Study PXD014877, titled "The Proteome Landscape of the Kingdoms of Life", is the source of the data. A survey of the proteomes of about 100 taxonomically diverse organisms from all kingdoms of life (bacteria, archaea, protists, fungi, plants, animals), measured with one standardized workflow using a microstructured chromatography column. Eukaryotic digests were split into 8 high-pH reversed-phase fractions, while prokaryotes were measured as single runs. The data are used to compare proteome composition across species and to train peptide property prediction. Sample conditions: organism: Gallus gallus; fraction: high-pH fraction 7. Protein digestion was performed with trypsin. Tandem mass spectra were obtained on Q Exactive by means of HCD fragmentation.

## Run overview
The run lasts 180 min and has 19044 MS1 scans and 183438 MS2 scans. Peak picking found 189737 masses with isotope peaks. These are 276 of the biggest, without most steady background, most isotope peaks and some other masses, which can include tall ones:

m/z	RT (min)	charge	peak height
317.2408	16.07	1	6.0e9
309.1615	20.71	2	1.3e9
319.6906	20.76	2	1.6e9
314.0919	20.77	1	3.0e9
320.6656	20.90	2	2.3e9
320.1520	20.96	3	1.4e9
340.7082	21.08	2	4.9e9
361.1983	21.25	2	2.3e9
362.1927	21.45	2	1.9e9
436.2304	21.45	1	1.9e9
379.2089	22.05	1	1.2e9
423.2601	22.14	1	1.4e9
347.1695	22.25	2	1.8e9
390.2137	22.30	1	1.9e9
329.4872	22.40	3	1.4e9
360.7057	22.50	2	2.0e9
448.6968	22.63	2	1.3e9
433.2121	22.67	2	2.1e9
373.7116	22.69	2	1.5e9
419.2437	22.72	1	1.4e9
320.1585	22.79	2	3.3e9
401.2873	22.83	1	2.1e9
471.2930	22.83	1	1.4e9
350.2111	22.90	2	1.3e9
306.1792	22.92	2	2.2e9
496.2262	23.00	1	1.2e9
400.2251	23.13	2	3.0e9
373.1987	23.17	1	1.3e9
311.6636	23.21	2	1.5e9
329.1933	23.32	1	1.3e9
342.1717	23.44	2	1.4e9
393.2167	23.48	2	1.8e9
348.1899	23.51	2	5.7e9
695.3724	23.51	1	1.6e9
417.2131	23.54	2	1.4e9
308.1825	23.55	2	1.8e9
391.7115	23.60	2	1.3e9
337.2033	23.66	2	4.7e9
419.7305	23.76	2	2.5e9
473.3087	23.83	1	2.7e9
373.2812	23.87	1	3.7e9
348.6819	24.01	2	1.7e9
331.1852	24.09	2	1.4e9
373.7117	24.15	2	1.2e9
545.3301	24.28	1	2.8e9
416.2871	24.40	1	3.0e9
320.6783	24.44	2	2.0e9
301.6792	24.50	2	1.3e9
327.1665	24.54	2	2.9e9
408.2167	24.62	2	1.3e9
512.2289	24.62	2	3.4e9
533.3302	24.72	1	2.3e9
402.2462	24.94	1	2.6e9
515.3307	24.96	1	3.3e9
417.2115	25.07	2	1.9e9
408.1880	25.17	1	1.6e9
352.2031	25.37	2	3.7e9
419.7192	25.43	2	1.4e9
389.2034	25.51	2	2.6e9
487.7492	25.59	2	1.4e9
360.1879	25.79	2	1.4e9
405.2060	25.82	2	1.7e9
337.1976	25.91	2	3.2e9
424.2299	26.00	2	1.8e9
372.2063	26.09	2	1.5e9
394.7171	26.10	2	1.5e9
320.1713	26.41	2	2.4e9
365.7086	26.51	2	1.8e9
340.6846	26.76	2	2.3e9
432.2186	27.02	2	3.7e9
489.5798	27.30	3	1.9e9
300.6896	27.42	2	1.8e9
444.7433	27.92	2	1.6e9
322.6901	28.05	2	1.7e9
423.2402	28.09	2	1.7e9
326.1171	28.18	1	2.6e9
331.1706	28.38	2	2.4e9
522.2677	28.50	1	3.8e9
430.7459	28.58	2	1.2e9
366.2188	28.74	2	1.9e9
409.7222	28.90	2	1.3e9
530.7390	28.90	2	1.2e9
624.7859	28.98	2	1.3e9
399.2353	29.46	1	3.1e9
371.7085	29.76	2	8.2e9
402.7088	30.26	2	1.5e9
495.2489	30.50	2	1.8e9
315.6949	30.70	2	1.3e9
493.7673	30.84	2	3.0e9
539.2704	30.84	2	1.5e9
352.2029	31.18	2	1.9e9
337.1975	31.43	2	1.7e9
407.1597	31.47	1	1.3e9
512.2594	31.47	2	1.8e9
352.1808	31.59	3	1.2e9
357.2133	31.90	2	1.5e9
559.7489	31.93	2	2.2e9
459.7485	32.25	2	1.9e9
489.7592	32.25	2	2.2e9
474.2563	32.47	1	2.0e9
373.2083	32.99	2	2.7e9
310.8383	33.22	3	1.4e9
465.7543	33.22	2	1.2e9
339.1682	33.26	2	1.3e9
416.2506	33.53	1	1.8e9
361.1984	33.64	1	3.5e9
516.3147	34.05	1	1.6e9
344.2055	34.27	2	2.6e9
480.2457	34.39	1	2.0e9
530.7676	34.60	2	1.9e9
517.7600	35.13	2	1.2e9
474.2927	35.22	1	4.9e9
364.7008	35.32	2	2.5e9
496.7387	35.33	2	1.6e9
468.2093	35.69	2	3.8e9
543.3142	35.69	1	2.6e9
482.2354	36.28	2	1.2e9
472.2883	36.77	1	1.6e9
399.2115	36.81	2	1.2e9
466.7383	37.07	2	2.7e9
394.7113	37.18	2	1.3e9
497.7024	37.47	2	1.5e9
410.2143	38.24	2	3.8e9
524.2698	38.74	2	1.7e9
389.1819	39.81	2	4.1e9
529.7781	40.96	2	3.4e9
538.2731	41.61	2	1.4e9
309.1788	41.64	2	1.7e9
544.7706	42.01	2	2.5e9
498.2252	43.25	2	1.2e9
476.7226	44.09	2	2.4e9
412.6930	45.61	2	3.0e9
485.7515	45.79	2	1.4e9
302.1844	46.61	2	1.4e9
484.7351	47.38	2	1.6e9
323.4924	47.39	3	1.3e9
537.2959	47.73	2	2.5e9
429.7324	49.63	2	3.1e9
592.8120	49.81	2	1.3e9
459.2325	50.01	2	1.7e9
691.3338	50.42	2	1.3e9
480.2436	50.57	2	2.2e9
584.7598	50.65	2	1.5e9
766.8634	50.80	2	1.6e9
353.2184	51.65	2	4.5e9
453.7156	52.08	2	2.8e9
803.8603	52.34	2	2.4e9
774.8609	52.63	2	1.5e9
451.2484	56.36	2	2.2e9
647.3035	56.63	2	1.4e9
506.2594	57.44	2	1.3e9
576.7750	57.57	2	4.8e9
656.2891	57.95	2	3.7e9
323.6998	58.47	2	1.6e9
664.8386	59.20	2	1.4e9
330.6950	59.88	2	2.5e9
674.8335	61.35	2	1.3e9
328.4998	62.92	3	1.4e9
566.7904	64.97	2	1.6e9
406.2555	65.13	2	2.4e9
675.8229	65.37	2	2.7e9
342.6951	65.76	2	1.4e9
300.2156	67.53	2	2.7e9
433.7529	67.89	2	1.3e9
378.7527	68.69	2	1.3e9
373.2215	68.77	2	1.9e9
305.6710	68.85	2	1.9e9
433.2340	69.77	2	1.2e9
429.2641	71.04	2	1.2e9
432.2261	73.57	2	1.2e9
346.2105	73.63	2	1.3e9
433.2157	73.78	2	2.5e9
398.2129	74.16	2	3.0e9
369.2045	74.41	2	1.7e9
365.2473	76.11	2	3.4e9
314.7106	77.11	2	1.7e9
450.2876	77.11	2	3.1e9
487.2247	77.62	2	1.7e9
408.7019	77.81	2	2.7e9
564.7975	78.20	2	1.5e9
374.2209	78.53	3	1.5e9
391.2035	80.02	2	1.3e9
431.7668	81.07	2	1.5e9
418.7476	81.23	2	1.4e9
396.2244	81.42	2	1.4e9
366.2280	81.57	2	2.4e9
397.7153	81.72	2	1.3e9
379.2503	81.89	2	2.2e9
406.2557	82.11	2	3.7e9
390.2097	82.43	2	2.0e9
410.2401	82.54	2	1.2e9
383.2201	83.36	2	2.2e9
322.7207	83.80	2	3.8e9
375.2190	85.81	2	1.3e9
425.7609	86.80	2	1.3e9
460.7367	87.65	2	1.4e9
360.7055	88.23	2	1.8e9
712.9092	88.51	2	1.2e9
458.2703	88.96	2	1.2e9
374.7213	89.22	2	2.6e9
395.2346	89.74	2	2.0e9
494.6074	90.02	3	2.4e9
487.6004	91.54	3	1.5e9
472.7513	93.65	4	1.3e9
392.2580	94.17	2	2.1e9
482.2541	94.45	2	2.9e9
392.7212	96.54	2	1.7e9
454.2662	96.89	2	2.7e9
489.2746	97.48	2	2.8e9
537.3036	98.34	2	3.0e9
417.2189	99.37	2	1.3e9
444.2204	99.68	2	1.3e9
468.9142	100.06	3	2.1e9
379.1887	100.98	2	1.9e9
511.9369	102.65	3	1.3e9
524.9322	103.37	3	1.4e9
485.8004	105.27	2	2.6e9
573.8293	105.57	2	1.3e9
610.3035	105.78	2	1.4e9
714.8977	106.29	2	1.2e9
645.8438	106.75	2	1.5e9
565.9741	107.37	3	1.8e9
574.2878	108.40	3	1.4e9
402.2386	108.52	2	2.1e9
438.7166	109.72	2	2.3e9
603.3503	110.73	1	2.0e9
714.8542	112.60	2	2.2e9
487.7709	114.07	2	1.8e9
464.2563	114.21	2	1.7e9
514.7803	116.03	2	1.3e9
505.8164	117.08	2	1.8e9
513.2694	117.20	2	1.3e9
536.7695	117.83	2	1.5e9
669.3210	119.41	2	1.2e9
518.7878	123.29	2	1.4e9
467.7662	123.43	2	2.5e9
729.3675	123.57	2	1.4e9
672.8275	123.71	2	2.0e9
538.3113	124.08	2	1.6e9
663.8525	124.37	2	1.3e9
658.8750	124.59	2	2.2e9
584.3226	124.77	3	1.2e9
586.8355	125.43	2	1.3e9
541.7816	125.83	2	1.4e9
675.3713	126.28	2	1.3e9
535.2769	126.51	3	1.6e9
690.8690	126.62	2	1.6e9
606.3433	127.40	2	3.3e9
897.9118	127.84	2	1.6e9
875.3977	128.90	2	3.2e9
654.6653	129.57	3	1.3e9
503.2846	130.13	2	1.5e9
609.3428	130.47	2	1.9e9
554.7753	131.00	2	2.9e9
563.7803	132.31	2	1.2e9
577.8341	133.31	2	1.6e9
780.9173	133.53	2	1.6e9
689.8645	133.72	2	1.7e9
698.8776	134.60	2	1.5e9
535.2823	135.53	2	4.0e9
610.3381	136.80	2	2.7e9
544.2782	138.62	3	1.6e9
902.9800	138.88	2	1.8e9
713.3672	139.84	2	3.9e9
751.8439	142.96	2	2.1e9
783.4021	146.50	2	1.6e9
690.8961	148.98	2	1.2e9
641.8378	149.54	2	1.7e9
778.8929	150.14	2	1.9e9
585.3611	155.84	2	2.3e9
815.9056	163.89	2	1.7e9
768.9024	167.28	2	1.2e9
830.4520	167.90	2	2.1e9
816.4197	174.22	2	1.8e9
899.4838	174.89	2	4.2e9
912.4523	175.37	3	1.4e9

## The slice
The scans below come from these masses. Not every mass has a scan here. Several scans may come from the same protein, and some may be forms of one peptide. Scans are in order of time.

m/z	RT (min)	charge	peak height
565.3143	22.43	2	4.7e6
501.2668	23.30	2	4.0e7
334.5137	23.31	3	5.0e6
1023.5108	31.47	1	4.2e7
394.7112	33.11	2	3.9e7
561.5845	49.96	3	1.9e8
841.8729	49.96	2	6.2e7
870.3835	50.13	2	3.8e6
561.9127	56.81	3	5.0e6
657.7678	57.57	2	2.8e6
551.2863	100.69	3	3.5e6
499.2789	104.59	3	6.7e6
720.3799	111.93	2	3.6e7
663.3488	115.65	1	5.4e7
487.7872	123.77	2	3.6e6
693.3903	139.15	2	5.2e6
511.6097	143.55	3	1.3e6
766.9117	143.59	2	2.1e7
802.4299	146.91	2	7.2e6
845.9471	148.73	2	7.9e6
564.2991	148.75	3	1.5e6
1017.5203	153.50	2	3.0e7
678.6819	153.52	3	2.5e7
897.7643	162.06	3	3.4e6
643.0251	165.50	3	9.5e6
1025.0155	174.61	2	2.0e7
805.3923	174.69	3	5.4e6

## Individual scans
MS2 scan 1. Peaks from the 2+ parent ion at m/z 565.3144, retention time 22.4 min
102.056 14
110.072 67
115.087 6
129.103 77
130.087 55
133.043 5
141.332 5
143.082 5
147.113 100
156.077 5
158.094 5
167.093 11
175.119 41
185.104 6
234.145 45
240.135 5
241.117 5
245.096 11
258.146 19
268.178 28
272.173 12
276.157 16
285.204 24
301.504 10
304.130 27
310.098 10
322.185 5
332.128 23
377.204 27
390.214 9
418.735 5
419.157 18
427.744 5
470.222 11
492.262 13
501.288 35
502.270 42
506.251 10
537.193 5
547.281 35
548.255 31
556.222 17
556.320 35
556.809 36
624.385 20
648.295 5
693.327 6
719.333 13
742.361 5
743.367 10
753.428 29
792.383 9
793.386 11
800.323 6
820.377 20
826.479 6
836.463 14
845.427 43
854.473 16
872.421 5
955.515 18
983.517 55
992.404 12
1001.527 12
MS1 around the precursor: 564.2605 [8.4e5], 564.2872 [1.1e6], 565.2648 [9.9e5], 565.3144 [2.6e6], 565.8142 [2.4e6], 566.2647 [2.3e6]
Candidate: KRPLEETEK, 99%
Protein: Sjogren syndrome antigen B (SSB, A0A8V0ZTE2)
Peak labels:
102.056 → E immonium
129.103 → y1-H2O
130.087 → y1-NH3
147.113 → y1
258.146 → y2-H2O
268.178 → b2-NH3
276.157 → y2
285.204 → b2
377.204 → y3
418.735 → b7-H2O^2+
427.744 → b7^2+
492.262 → b8^2+
506.251 → y4
624.385 → b5
753.428 → b6
826.479 → a7
836.463 → b7-H2O
845.427 → y7
854.473 → b7
983.517 → b8
1001.527 → y8

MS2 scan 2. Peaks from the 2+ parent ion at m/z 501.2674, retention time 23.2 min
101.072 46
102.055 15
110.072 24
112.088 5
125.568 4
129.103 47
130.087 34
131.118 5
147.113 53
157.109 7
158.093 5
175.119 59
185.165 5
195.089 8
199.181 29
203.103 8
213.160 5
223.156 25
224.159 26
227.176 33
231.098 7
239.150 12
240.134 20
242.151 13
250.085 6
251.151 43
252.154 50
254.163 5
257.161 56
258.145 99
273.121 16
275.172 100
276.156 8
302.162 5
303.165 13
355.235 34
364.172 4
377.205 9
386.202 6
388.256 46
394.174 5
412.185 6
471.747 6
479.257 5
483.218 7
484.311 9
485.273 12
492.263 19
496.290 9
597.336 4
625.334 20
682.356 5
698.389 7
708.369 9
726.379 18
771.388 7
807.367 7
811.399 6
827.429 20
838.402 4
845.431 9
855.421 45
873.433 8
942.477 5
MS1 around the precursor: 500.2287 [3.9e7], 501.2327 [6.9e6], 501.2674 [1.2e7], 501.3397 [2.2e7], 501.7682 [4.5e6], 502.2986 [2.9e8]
Relative to scan 1, this peptide measures about 128.09 Da lighter. Recurring here: that scan's y1, y2, y3 and y7. Shifted by that mass: that scan's b5 to 496.290 (b4 here), b6 to 625.334 (b5 here), b7 to 726.379 (b6 here), b8 to 855.421 (b7 here).
Candidate: RPLEETEK, 99%
Protein: Sjogren syndrome antigen B (SSB, A0A8V0ZTE2)
Peak labels:
102.055 → E immonium
112.088 → R-NH3 immonium
129.103 → y1-H2O
130.087 → y1-NH3
147.113 → y1
240.134 → b4-NH3^2+
254.163 → b2
258.145 → y2-H2O
276.156 → y2
377.205 → y3
479.257 → b4-NH3
492.263 → parent-H2O^2+
496.290 → b4
597.336 → a5
625.334 → b5
698.389 → a6
708.369 → b6-H2O
726.379 → b6
827.429 → y7-H2O
838.402 → b7-NH3
845.431 → y7
855.421 → b7

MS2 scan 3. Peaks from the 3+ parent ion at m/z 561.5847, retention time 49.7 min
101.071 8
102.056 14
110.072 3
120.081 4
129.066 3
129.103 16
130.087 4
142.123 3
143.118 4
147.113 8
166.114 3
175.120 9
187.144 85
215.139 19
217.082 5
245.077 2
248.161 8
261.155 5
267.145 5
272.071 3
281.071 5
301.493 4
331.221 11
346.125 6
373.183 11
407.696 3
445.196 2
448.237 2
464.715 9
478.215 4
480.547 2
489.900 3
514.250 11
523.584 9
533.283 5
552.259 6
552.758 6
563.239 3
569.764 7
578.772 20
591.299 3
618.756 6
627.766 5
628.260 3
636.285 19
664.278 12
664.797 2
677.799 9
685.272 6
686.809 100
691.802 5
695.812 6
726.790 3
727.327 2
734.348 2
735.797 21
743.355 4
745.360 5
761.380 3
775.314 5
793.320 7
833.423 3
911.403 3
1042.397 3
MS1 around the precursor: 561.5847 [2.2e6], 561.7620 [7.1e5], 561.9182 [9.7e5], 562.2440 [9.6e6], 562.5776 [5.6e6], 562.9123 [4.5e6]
Candidate: IKFENEEEGEDDTK, 90%
Protein: Sjogren syndrome antigen B (SSB, A0A8V0ZTE2)
Peak labels:
102.056 → E immonium
120.081 → F immonium
129.103 → y1-H2O
130.087 → y1-NH3
147.113 → y1
248.161 → y2
478.215 → y4
664.278 → y6
761.380 → b6
775.314 → y7-H2O
793.320 → y7

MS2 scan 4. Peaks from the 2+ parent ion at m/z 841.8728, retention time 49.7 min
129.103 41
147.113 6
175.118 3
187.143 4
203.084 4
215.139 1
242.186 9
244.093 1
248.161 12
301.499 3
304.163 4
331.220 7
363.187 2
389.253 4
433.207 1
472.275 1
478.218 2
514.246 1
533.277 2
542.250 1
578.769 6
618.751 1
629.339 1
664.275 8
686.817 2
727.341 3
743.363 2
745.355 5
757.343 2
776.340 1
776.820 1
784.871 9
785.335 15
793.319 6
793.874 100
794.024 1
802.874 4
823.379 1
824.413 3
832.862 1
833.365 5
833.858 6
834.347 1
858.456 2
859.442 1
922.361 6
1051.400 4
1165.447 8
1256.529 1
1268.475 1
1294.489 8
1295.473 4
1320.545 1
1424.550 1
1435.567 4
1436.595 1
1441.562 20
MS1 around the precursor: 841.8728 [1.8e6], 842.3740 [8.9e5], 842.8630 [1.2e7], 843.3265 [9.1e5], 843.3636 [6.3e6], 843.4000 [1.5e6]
Same neutral mass as scan 3, in a different charge state and at about the same time. Recurring here: that scan's y1, y2, y4, y6 and y7.
Candidate: IKFENEEEGEDDTK, 99%
Protein: Sjogren syndrome antigen B (SSB, A0A8V0ZTE2)
Peak labels:
129.103 → y1-H2O
147.113 → y1
242.186 → b2
248.161 → y2
363.187 → y3
389.253 → b3
478.218 → y4
664.275 → y6
743.363 → b6-H2O
776.820 → y13-NH3^2+
785.335 → y13^2+
793.319 → y7
832.862 → parent-H2O^2+
833.365 → parent-NH3^2+
922.361 → y8
1051.400 → y9
1165.447 → y10
1294.489 → y11
1320.545 → b11
1424.550 → y12-NH3
1435.567 → b12
1441.562 → y12

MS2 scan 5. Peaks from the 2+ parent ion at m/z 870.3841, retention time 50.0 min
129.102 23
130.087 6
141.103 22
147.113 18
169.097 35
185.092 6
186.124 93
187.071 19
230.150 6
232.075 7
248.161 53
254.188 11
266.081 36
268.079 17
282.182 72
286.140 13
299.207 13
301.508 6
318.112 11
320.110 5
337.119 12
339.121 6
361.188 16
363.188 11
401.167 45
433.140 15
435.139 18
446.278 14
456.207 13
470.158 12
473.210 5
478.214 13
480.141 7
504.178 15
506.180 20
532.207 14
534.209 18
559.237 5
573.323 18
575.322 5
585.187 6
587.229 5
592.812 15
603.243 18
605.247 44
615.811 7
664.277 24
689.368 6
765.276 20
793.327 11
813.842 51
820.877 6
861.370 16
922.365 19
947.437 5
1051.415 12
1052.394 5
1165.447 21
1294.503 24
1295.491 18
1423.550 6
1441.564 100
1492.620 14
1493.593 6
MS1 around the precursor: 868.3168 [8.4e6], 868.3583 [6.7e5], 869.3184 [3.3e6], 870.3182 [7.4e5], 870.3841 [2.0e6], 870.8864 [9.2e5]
Relative to scan 3, the neutral mass is about 57.02 Da heavier. The peaks in common include that scan's y1, y2, y4, y6 and y7.
Candidate: IK(cam)FENEEEGEDDTK, 75%; or something unlisted, 25%
Protein: Sjogren syndrome antigen B (SSB, A0A8V0ZTE2), if the peptide is right
Peak labels:
129.102 → y1-H2O
130.087 → y1-NH3
147.113 → y1
187.071 → internal EG
230.150 → y2-H2O
248.161 → y2
282.182 → b2-NH3
299.207 → b2
363.188 → y3
446.278 → b3
478.214 → y4
575.322 → b4
664.277 → y6
689.368 → b5
793.327 → y7
813.842 → y13^2+
861.370 → parent-H2O^2+
922.365 → y8
947.437 → b7
1051.415 → y9
1165.447 → y10
1294.503 → y11
1423.550 → y12-H2O
1441.564 → y12
1492.620 → b12

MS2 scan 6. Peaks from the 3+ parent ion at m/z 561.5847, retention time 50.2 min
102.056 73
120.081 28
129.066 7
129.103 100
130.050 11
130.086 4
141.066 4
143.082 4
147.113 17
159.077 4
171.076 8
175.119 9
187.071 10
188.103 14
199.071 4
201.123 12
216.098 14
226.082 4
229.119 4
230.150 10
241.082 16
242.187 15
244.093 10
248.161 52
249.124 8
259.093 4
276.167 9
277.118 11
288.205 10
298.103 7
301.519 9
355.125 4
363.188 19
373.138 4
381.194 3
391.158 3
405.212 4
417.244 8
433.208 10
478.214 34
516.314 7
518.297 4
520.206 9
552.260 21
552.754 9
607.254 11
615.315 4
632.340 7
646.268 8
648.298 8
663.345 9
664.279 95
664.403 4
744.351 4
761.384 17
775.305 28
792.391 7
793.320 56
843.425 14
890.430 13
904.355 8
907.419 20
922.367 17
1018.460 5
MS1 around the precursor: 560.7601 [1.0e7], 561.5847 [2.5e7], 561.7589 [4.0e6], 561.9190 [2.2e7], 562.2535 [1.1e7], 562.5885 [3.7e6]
Same precursor as scan 3. The peaks in common include scan 3's b6, y1, y2, y4, y6 and y7.
Candidate: IKFENEEEGEDDTK, 99%
Protein: Sjogren syndrome antigen B (SSB, A0A8V0ZTE2)
Peak labels:
102.056 → E immonium
120.081 → F immonium
129.103 → y1-H2O
130.086 → y1-NH3
147.113 → y1
159.077 → internal EG-CO
187.071 → internal EG
216.098 → internal EN-CO
226.082 → internal EN-H2O
230.150 → y2-H2O
241.082 → internal EE-H2O
242.187 → b2
244.093 → internal EN
248.161 → y2
249.124 → internal FE-CO
259.093 → internal EE
277.118 → internal FE
355.125 → internal ENE-H2O
363.188 → y3
373.138 → internal ENE
381.194 → b6^2+
405.212 → internal KFE
478.214 → y4
518.297 → b4
520.206 → internal FENE
607.254 → y5
615.315 → b5-NH3
632.340 → b5
646.268 → y6-H2O
664.279 → y6
744.351 → b6-NH3
761.384 → b6
775.305 → y7-H2O
793.320 → y7
890.430 → b7
904.355 → y8-H2O
922.367 → y8

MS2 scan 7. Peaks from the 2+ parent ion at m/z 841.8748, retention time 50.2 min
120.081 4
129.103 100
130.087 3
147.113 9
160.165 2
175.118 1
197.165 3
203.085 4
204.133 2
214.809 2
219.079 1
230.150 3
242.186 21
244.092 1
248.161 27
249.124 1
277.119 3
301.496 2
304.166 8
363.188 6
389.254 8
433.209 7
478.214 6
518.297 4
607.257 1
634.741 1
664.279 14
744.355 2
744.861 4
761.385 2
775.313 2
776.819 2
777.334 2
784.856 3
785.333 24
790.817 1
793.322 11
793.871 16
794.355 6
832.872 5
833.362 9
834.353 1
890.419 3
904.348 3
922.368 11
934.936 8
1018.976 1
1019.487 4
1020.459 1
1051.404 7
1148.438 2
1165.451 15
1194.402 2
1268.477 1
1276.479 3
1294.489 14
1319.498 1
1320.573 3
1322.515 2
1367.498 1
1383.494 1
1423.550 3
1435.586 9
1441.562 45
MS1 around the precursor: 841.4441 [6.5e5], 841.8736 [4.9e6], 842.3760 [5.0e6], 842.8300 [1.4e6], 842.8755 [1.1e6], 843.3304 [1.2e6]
Same neutral mass as scan 3, in a different charge state. Shared peaks include scan 3's b6, y1, y2, y4, y6 and y7.
Candidate: IKFENEEEGEDDTK, 99%
Protein: Sjogren syndrome antigen B (SSB, A0A8V0ZTE2)
Peak labels:
120.081 → F immonium
129.103 → y1-H2O
130.087 → y1-NH3
147.113 → y1
230.150 → y2-H2O
242.186 → b2
244.092 → internal EN
248.161 → y2
249.124 → internal FE-CO
277.119 → internal FE
363.188 → y3
389.254 → b3
478.214 → y4
518.297 → b4
607.257 → y5
664.279 → y6
744.355 → b6-NH3
761.385 → b6
775.313 → y7-H2O
776.819 → y13-NH3^2+
785.333 → y13^2+
793.322 → y7
832.872 → parent-H2O^2+
833.362 → parent-NH3^2+
890.419 → b7
904.348 → y8-H2O
922.368 → y8
1051.404 → y9
1165.451 → y10
1276.479 → y11-H2O
1294.489 → y11
1423.550 → y12-H2O
1435.586 → b12
1441.562 → y12

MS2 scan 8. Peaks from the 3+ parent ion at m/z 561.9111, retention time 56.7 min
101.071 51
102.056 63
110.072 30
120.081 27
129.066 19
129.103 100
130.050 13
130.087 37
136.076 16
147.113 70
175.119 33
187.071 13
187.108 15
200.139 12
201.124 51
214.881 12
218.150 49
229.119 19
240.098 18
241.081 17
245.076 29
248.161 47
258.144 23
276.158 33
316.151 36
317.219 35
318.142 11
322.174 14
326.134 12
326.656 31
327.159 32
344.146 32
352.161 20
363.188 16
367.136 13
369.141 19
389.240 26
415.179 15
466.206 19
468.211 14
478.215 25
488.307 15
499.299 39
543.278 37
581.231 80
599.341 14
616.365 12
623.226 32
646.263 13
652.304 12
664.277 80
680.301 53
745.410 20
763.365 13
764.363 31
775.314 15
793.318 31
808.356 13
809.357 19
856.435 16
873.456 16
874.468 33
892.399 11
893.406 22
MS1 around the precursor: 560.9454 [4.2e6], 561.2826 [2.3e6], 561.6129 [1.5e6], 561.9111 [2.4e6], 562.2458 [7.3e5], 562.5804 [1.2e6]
Compared with scan 7, the neutral mass is about 0.98 Da heavier. Recurring here: that scan's y1, y2, y3, y4, y6 and y7.
Candidate: IKFEN(deam)EEEGEDDTK, 80%; or something unlisted, 20%
Protein: Sjogren syndrome antigen B (SSB, A0A8V0ZTE2), if the peptide is right
Peak labels:
102.056 → E immonium
120.081 → F immonium
129.103 → y1-H2O
130.087 → y1-NH3
147.113 → y1
248.161 → y2
363.188 → y3
478.215 → y4
646.263 → y6-H2O
664.277 → y6
775.314 → y7-H2O
793.318 → y7

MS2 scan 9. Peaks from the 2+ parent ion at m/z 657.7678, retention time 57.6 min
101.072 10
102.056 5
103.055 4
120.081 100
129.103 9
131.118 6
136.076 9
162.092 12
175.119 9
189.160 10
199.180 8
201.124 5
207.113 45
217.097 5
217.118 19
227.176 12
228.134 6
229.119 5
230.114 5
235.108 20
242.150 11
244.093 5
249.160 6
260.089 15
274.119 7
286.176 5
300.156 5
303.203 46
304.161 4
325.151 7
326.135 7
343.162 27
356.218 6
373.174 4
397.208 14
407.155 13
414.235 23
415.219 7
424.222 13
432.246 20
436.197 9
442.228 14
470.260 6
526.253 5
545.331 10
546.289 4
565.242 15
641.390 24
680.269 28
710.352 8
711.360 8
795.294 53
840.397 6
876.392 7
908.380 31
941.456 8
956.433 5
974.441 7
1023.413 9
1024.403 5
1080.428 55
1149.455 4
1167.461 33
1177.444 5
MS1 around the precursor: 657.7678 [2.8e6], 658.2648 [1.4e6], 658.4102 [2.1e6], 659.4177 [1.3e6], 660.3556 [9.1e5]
Candidate: FSGDLDDQ(deam)TC(cam)R, 99%
Protein: Sjogren syndrome antigen B (SSB, A0A8V0ZTE2)
Peak labels:
120.081 → F immonium
175.119 → y1
201.124 → internal DL-CO
207.113 → a2
217.097 → b2-H2O
229.119 → internal DL
235.108 → b2
260.089 → internal SGD
274.119 → b3-H2O
373.174 → internal SGDL
407.155 → b4
436.197 → y3
565.242 → y4
680.269 → y5
795.294 → y6
908.380 → y7
1023.413 → y8
1080.428 → y9
1149.455 → y10-H2O
1167.461 → y10

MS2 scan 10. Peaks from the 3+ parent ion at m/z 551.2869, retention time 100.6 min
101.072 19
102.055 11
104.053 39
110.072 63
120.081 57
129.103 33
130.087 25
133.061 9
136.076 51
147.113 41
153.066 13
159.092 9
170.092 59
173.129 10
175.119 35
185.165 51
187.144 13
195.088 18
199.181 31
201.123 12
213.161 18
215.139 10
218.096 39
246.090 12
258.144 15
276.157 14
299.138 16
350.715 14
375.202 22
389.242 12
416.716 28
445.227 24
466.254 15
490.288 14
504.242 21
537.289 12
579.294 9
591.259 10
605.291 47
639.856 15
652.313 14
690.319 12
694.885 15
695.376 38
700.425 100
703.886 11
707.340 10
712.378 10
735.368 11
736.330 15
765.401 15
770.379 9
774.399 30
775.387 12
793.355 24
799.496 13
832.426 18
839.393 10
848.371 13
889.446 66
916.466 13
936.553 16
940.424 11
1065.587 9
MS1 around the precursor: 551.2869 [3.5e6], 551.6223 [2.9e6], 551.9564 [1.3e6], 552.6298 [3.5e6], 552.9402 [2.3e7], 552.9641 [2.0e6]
Candidate: NMQNVEHVPLTLEK, 99%
Protein: Proteasome subunit beta 1 (PSMB1, A0A8V0XYZ5)
Peak labels:
101.072 → Q immonium
102.055 → E immonium
104.053 → M immonium
110.072 → H immonium
129.103 → y1-H2O
130.087 → y1-NH3
147.113 → y1
218.096 → a2
246.090 → b2
258.144 → y2-H2O
276.157 → y2
350.715 → y6^2+
389.242 → y3
490.288 → y4
639.856 → y11^2+
694.885 → y12-H2O^2+
695.376 → y12-NH3^2+
700.425 → y6
703.886 → y12^2+
799.496 → y7
936.553 → y8
1065.587 → y9

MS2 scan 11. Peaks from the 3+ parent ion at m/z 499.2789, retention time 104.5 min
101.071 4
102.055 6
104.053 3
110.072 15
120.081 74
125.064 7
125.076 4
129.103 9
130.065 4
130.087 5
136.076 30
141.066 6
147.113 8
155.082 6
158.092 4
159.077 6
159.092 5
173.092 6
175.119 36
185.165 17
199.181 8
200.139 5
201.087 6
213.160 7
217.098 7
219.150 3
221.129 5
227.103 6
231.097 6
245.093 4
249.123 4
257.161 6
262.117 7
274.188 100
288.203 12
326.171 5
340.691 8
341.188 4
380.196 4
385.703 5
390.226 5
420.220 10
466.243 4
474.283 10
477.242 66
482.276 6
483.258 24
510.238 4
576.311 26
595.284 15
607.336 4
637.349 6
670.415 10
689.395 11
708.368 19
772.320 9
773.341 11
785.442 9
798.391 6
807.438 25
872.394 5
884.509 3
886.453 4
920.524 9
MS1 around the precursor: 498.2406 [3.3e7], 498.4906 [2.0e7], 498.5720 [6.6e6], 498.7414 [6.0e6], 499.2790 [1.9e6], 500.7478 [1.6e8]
Candidate: TQIHDIVLVGGSTR, 99%
Protein: Heat shock cognate 70 kDa protein (LOC123097885, A0A3B6JLI9, Triticum aestivum)
Peak labels:
101.071 → Q immonium
110.072 → H immonium
158.092 → y1-NH3
175.119 → y1
326.171 → b3-NH3
420.220 → y4
477.242 → y5
576.311 → y6
595.284 → b5
689.395 → y7
708.368 → b6
807.438 → b7
920.524 → b8

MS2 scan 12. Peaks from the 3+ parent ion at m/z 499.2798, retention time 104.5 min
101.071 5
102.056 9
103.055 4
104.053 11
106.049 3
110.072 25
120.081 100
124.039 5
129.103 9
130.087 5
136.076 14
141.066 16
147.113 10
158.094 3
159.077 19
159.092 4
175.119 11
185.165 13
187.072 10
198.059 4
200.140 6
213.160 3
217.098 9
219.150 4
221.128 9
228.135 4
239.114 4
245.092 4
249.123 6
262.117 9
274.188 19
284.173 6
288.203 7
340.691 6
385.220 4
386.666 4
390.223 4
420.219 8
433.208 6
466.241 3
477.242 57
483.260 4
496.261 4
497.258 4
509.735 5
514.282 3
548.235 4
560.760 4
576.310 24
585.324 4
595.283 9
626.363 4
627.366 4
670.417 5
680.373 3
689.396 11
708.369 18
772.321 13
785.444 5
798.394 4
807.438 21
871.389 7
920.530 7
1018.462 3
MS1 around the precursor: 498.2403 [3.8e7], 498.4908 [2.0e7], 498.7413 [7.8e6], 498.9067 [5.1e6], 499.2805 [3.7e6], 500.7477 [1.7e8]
The same precursor as scan 11 and at about the same time. Shared peaks include that scan's b6, b7, b8, y1, y4, y5, y6 and y7.
Candidate: TQIHDIVLVGGSTR, 99%
Protein: Heat shock cognate 70 kDa protein (LOC123097885, A0A3B6JLI9, Triticum aestivum)
Peak labels:
101.071 → Q immonium
110.072 → H immonium
158.094 → y1-NH3
175.119 → y1
420.219 → y4
477.242 → y5
576.310 → y6
595.283 → b5
680.373 → a6
689.396 → y7
708.369 → b6
807.438 → b7
920.530 → b8
Likely interfering peptide: FNLTFVSHDGNDK (3+), giving y1 147.113, b2 262.117, y4 433.208, y5 548.235, y7 772.321, y8 871.389, y9 1018.462

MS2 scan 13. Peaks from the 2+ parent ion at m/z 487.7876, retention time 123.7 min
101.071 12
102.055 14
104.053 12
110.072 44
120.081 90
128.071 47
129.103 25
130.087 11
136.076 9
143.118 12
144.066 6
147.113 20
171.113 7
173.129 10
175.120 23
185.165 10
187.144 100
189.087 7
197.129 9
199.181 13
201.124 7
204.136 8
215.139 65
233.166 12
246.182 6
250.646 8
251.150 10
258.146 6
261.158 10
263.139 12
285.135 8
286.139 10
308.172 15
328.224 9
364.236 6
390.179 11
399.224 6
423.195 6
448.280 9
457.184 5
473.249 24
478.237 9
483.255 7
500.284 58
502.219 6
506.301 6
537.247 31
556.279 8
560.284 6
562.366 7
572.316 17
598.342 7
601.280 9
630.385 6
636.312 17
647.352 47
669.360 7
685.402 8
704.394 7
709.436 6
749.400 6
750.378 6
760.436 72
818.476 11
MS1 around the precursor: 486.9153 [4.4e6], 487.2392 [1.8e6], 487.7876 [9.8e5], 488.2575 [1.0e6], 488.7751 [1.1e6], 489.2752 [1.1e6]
Candidate: TIIFPAANK, 80%; or something unlisted, 20%
Protein: Lon protease homolog, mitochondrial (CAMPLR22A2D_LOCUS810, A0A9R1EPS3, Triticum aestivum), if the peptide is right
Peak labels:
120.081 → F immonium
129.103 → y1-H2O
130.087 → y1-NH3
147.113 → y1
187.144 → a2
197.129 → b2-H2O
215.139 → b2
250.646 → y5^2+
261.158 → y2
328.224 → b3
483.255 → y5-NH3
500.284 → y5
647.352 → y6
760.436 → y7

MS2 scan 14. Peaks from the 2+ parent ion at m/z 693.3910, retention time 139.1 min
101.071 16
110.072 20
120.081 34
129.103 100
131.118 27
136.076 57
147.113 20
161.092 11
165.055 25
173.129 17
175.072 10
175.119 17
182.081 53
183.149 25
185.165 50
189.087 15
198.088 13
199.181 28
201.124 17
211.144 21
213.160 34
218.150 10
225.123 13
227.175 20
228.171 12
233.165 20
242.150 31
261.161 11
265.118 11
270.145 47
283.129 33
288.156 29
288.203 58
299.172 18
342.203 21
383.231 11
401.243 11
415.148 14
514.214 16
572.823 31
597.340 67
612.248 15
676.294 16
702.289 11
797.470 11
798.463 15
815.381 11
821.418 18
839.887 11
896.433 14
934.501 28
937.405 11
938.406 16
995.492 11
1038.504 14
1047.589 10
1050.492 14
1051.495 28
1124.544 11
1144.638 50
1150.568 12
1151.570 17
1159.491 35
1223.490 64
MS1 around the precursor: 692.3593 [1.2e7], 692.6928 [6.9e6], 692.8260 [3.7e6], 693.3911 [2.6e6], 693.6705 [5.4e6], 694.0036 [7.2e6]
Candidate: LQPLLDNQIGFK, 85%; or something unlisted, 15%
Protein: Proteasome subunit beta 1 (PSMB1, A0A8V0XYZ5)
Peak labels:
101.071 → Q immonium
120.081 → F immonium
129.103 → y1-H2O
147.113 → y1
225.123 → b2-NH3
242.150 → b2
572.823 → y10^2+
821.418 → y7
934.501 → y8
1047.589 → y9
1144.638 → y10

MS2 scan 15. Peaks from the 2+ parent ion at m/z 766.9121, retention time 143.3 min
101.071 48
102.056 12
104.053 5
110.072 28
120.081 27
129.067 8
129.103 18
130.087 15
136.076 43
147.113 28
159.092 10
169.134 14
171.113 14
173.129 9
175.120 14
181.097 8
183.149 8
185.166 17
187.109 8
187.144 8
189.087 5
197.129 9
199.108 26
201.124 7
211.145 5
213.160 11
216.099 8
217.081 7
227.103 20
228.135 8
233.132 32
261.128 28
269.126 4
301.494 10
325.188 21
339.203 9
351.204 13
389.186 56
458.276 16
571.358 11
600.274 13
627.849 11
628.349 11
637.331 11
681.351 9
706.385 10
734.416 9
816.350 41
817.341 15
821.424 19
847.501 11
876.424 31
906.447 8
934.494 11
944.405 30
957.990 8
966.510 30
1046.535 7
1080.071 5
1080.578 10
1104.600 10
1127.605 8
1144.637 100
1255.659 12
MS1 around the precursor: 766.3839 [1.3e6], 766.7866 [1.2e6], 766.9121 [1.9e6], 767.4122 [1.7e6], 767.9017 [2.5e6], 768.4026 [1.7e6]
Relative to scan 14, the neutral mass is about 147.04 Da heavier. The peaks in common include scan 14's y1, y7, y8 and y10. Moved by the same mass: scan 14's b2 to 389.186 (b3 here).
Candidate: M(ox)LQPLLDNQIGFK, 99%
Protein: Proteasome subunit beta 1 (PSMB1, A0A8V0XYZ5)
Peak labels:
101.071 → Q immonium
104.053 → M immonium
120.081 → F immonium
129.103 → y1-H2O
130.087 → y1-NH3
147.113 → y1
197.129 → b2-CH4SO
233.132 → a2
261.128 → b2
325.188 → b3-CH4SO
339.203 → internal LQP
351.204 → y3
389.186 → b3
627.849 → y11-H2O^2+
628.349 → y11-NH3^2+
706.385 → y6
821.424 → y7
934.494 → y8
1127.605 → y10-NH3
1144.637 → y10
1255.659 → y11-NH3

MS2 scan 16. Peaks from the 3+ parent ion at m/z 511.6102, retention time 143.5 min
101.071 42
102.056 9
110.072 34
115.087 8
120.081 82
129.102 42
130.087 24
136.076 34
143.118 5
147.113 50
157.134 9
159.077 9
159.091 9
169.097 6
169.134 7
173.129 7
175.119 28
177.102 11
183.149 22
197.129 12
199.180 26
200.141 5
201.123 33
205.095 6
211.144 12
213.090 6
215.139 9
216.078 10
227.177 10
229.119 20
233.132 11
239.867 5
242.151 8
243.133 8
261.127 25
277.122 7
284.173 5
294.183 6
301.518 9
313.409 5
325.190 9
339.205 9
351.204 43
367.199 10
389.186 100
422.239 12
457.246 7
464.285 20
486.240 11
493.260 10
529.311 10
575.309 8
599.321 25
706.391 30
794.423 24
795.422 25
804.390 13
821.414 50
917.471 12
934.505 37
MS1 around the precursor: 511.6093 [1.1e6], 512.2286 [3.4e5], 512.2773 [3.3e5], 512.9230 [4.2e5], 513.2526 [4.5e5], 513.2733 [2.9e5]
Same neutral mass as scan 15, at another charge and at about the same time. Shared peaks include that scan's b2, b3, y1, y3, y6, y7 and y8.
Candidate: M(ox)LQPLLDNQIGFK, 99%
Protein: Proteasome subunit beta 1 (PSMB1, A0A8V0XYZ5)
Peak labels:
101.071 → Q immonium
120.081 → F immonium
129.102 → y1-H2O
130.087 → y1-NH3
147.113 → y1
177.102 → internal GF-CO
183.149 → internal PL-CO
197.129 → b2-CH4SO
199.180 → internal LL-CO
201.123 → internal LD-CO
205.095 → internal GF
211.144 → internal PL
227.177 → internal LL
229.119 → internal LD
233.132 → a2
242.151 → internal LQ
261.127 → b2
294.183 → y2
325.190 → b3-CH4SO
339.205 → internal LQP
351.204 → y3
389.186 → b3
422.239 → b4-CH4SO
464.285 → y4
486.240 → b4
575.309 → y5-NH3
599.321 → b5
706.391 → y6
804.390 → y7-NH3
821.414 → y7
917.471 → y8-NH3
934.505 → y8

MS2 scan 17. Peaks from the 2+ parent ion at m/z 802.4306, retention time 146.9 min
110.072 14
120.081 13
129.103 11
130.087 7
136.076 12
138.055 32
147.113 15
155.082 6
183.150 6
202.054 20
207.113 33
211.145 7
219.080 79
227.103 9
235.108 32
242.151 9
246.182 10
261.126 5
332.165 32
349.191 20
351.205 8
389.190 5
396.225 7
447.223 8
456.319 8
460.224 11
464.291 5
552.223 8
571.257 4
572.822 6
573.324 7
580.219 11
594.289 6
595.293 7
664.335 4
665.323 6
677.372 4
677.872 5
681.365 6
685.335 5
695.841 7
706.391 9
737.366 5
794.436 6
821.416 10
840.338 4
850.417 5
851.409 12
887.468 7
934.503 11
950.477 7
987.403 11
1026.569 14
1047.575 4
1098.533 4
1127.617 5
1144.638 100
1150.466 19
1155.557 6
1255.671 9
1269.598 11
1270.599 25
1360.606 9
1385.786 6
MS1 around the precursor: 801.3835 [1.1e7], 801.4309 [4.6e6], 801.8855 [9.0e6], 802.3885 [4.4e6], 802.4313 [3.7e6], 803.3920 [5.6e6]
Relative to scan 15, this peptide measures about 71.04 Da heavier. Shared peaks include that scan's y1, y3, y6, y7, y8 and y10. Shifted by that mass: scan 15's b2 to 332.165 (b3 here), b3 to 460.224 (b4 here).
Candidate: AM(ox)LQPLLDNQIGFK, 99%
Protein: Proteasome subunit beta 1 (PSMB1, A0A8V0XYZ5)
Peak labels:
120.081 → F immonium
129.103 → y1-H2O
130.087 → y1-NH3
147.113 → y1
155.082 → b2-CH4SO
183.150 → internal PL-CO
211.145 → internal PL
219.080 → b2
242.151 → internal LQ
261.126 → internal M(ox)L
332.165 → b3
351.205 → y3
389.190 → internal M(ox)LQ
396.225 → b4-CH4SO
460.224 → b4
464.291 → y4
572.822 → y10^2+
573.324 → y10^2+ isotope
706.391 → y6
821.416 → y7
934.503 → y8
1127.617 → y10-NH3
1144.638 → y10
1255.671 → y11-NH3
1385.786 → y12

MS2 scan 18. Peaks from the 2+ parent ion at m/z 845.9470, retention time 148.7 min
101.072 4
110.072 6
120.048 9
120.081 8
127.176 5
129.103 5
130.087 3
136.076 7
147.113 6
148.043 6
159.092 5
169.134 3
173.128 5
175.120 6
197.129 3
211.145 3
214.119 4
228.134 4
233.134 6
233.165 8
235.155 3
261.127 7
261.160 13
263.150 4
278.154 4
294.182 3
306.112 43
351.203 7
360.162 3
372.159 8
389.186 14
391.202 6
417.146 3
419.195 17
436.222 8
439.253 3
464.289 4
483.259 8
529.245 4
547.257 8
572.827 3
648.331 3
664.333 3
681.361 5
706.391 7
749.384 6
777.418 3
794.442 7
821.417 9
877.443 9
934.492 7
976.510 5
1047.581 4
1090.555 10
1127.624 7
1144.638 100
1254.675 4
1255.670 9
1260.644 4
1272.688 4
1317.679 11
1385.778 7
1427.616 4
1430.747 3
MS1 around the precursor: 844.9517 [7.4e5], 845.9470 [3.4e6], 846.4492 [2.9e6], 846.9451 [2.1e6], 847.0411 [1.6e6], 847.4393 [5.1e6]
Against scan 17, the neutral mass is about 87.03 Da heavier. The peaks in common include that scan's y3, y4, y6, y7, y8, y10, y10^2+ and y12. Shifted by that mass: scan 17's b2 to 306.112 (b3 here), b3 to 419.195 (b4 here), b4 to 547.257 (b5 here).
Candidate: SAM(ox)LQPLLDNQIGFK, 99%
Protein: Proteasome subunit beta 1 (PSMB1, A0A8V0XYZ5)
Peak labels:
101.072 → Q immonium
120.081 → F immonium
129.103 → y1-H2O
130.087 → y1-NH3
147.113 → y1
211.145 → internal PL
233.134 → internal M(ox)L-CO
261.127 → internal M(ox)L
294.182 → y2
306.112 → b3
351.203 → y3
389.186 → internal M(ox)LQ
391.202 → a4
419.195 → b4
439.253 → internal PLLD
464.289 → y4
483.259 → b5-CH4SO
529.245 → b5-H2O
547.257 → b5
572.827 → y10^2+
681.361 → internal PLLDNQ
706.391 → y6
821.417 → y7
934.492 → y8
1047.581 → y9
1127.624 → y10-NH3
1144.638 → y10
1254.675 → y11-H2O
1255.670 → y11-NH3
1272.688 → y11
1385.778 → y12

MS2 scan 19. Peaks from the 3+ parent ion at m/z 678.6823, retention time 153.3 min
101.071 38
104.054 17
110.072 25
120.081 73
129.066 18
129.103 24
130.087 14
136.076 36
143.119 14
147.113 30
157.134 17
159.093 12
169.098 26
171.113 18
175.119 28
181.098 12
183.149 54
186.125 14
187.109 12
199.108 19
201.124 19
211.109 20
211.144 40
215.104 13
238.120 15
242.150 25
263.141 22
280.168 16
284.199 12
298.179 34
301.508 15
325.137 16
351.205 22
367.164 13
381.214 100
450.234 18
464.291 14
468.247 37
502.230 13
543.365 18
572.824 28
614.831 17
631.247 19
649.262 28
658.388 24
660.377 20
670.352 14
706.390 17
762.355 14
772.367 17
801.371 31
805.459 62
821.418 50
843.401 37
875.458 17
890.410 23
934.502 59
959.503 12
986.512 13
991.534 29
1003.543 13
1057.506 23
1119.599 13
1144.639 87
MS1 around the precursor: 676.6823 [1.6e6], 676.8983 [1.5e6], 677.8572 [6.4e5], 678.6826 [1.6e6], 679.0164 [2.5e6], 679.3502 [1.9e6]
Relative to scan 18, this peptide measures about 343.15 Da heavier. Recurring here: scan 18's y1, y3, y4, y6, y7, y8, y10 and y10^2+. Moved by the same mass: that scan's b3 to 649.262 (b8 here), b4 to 762.355 (b9 here), b5 to 890.410 (b10 here).
Candidate: AGGSASAM(ox)LQPLLDNQIGFK, 99%
Protein: Proteasome subunit beta 1 (PSMB1, A0A8V0XYZ5)
Peak labels:
101.071 → a2
104.054 → M immonium
120.081 → F immonium
129.066 → b2
129.103 → y1-H2O
130.087 → y1-NH3
147.113 → y1
351.205 → y3
464.291 → y4
502.230 → b7
572.824 → y10^2+
631.247 → b8-H2O
649.262 → b8
706.390 → y6
762.355 → b9
821.418 → y7
890.410 → b10
934.502 → y8
1144.639 → y10

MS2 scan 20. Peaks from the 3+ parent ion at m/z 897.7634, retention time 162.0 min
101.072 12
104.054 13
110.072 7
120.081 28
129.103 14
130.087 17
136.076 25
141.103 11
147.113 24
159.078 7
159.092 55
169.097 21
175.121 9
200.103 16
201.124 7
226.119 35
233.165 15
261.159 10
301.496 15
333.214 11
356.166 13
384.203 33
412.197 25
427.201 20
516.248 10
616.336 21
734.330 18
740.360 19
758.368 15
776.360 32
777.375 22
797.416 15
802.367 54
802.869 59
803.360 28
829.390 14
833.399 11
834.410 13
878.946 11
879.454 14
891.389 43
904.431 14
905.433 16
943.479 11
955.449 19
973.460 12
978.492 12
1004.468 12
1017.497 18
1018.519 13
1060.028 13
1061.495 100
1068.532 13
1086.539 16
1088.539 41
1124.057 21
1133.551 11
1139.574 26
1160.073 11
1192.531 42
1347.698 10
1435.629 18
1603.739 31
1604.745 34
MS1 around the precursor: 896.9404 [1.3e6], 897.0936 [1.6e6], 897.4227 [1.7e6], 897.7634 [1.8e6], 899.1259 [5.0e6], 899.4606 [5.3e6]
Candidate: (ac)-MLSAAGYAELRPEPGC(cam)GVGAPVQYR, 60%; or something unlisted, 40%
Protein: Proteasome subunit beta 1 (PSMB1, A0A8V0XYZ5), if the peptide is right
Peak labels:
101.072 → Q immonium
104.054 → M immonium
136.076 → Y immonium
175.121 → y1
356.166 → b3-H2O
427.201 → b4-H2O
516.248 → b5
978.492 → y18^2+
1060.028 → y19^2+
1088.539 → y20^2+
1124.057 → y21^2+

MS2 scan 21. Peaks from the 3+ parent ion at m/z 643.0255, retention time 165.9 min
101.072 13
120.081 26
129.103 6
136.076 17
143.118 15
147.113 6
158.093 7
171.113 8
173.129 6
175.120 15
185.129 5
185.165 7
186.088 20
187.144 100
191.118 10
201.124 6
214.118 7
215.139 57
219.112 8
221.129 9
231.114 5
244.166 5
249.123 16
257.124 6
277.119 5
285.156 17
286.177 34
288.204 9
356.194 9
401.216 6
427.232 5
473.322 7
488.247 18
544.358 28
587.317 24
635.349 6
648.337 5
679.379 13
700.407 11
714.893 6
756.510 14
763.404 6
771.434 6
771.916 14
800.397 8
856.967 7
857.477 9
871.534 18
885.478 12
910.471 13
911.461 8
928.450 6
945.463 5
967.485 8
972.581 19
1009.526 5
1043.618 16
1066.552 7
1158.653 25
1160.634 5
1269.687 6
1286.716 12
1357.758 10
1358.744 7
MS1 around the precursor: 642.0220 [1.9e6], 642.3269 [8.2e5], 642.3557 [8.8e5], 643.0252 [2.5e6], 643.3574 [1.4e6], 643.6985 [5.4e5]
Candidate: AAAAAAAAFPARFAAVPAVAAA, 85%; or KGVDRSIEALASLPDSLR, 10%
Protein: Lon protease homolog, mitochondrial (CAMPLR22A2D_LOCUS810, A0A9R1EPS3, Triticum aestivum)
Peak labels for the leading candidate:
120.081 → F immonium
214.118 → b3
285.156 → b4
356.194 → b5
427.232 → b6
714.893 → b16^2+
857.477 → y19^2+
1358.744 → y14

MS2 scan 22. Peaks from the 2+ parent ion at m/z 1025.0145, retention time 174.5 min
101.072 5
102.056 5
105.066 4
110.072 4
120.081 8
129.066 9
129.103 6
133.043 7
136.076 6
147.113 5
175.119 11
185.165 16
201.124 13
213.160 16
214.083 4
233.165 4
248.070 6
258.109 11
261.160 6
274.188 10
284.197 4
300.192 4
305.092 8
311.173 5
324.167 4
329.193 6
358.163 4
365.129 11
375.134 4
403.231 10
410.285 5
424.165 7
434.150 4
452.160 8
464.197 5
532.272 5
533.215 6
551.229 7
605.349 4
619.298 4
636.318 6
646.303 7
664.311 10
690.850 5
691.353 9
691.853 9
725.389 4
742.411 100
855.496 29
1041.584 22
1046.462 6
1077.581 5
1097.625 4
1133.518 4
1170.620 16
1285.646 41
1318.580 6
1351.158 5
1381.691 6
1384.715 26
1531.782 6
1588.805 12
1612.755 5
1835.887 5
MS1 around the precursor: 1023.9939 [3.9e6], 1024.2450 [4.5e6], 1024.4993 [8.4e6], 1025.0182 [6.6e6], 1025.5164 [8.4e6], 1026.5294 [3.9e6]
Candidate: no peptide assigned
Seems to contain ions of: VLSC(cam)GFVDEWLPLEEVR (2+), giving y1 175.119, b2 213.160, y2 274.188, b3 300.192, y3 403.231, y4 532.272, b6 664.311, y6 742.411, y7 855.496, y9 1170.620, y10 1285.646, y11 1384.715, y12 1531.782, y13 1588.805

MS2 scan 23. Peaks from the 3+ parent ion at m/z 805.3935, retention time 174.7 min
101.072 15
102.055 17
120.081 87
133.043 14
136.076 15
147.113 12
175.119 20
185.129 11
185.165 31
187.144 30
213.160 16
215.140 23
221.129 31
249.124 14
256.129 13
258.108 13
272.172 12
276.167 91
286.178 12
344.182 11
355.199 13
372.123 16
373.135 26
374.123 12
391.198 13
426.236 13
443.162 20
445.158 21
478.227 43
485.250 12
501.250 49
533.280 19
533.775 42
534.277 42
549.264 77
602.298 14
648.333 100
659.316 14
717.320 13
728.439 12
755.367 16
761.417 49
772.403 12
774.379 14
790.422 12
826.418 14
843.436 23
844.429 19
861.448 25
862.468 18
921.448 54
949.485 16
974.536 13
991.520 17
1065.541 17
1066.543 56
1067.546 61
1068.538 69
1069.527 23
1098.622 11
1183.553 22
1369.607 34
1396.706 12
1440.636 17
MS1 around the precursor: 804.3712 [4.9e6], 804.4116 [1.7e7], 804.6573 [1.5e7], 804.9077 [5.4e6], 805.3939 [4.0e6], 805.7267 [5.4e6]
Candidate: TFNGGTVLAIAGEDFC(cam)IVASDTR, 99%
Protein: Proteasome subunit beta 1 (PSMB1, A0A8V0XYZ5)
Peak labels:
102.055 → E immonium
120.081 → F immonium
133.043 → C(cam) immonium
175.119 → y1
185.129 → internal LA
185.165 → internal VL-CO
213.160 → internal VL
221.129 → a2
249.124 → b2
258.108 → internal AGE
276.167 → y2
373.135 → internal AGED
391.198 → y3
478.227 → y4
549.264 → y5
648.333 → y6
659.316 → b7-H2O
761.417 → y7
772.403 → b8-H2O
843.436 → b9-H2O
844.429 → b9-NH3
861.448 → b9
921.448 → y8
974.536 → b10
1183.553 → y10
1369.607 → y12
1440.636 → y13

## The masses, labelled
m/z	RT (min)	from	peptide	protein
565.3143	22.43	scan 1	KRPLEETEK	SSB
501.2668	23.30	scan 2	RPLEETEK	SSB
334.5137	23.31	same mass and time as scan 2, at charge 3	RPLEETEK	SSB
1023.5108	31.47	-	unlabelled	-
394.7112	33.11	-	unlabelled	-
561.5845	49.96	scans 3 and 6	IKFENEEEGEDDTK	SSB
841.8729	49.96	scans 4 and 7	IKFENEEEGEDDTK	SSB
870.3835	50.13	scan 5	IK(cam)FENEEEGEDDTK (uncertain)	SSB, if the peptide is right
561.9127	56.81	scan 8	IKFEN(deam)EEEGEDDTK (uncertain)	SSB, if the peptide is right
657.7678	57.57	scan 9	FSGDLDDQ(deam)TC(cam)R	SSB
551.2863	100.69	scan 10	NMQNVEHVPLTLEK	PSMB1
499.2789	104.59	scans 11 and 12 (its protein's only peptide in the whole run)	TQIHDIVLVGGSTR	Heat shock cognate 70 kDa protein (A0A3B6JLI9) (rests on one peptide)
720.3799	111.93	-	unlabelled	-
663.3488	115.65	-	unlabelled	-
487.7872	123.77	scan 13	TIIFPAANK (uncertain)	Lon protease homolog, mitochondrial (A0A9R1EPS3), if the peptide is right
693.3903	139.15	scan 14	LQPLLDNQIGFK	PSMB1
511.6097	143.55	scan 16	M(ox)LQPLLDNQIGFK	PSMB1
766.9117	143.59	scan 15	M(ox)LQPLLDNQIGFK	PSMB1
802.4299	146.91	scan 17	AM(ox)LQPLLDNQIGFK	PSMB1
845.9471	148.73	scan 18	SAM(ox)LQPLLDNQIGFK	PSMB1
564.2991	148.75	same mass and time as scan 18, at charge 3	SAM(ox)LQPLLDNQIGFK	PSMB1
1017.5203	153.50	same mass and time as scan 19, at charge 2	AGGSASAM(ox)LQPLLDNQIGFK	PSMB1
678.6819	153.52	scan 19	AGGSASAM(ox)LQPLLDNQIGFK	PSMB1
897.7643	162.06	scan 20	(ac)-MLSAAGYAELRPEPGC(cam)GVGAPVQYR (uncertain)	PSMB1, if the peptide is right
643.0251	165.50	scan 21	AAAAAAAAFPARFAAVPAVAAA	Lon protease homolog, mitochondrial (A0A9R1EPS3)
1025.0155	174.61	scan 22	unlabelled	-
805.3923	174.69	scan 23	TFNGGTVLAIAGEDFC(cam)IVASDTR	PSMB1

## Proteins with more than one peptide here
- Scans 1, 2, 3, 4, 6, 7 and 9: 4 peptides of Sjogren syndrome antigen B (SSB, A0A8V0ZTE2). These scans cover residues 236-246, 358-371 and 379-387 of its 404 residues. Scans 5 and 8 may belong here too.
- Scans 10, 14, 15, 16, 17, 18, 19 and 23: 7 peptides of Proteasome subunit beta 1 (PSMB1, A0A8V0XYZ5). These scans cover residues 30-52 and 166-199 of its 242 residues. Scan 20 may belong here too.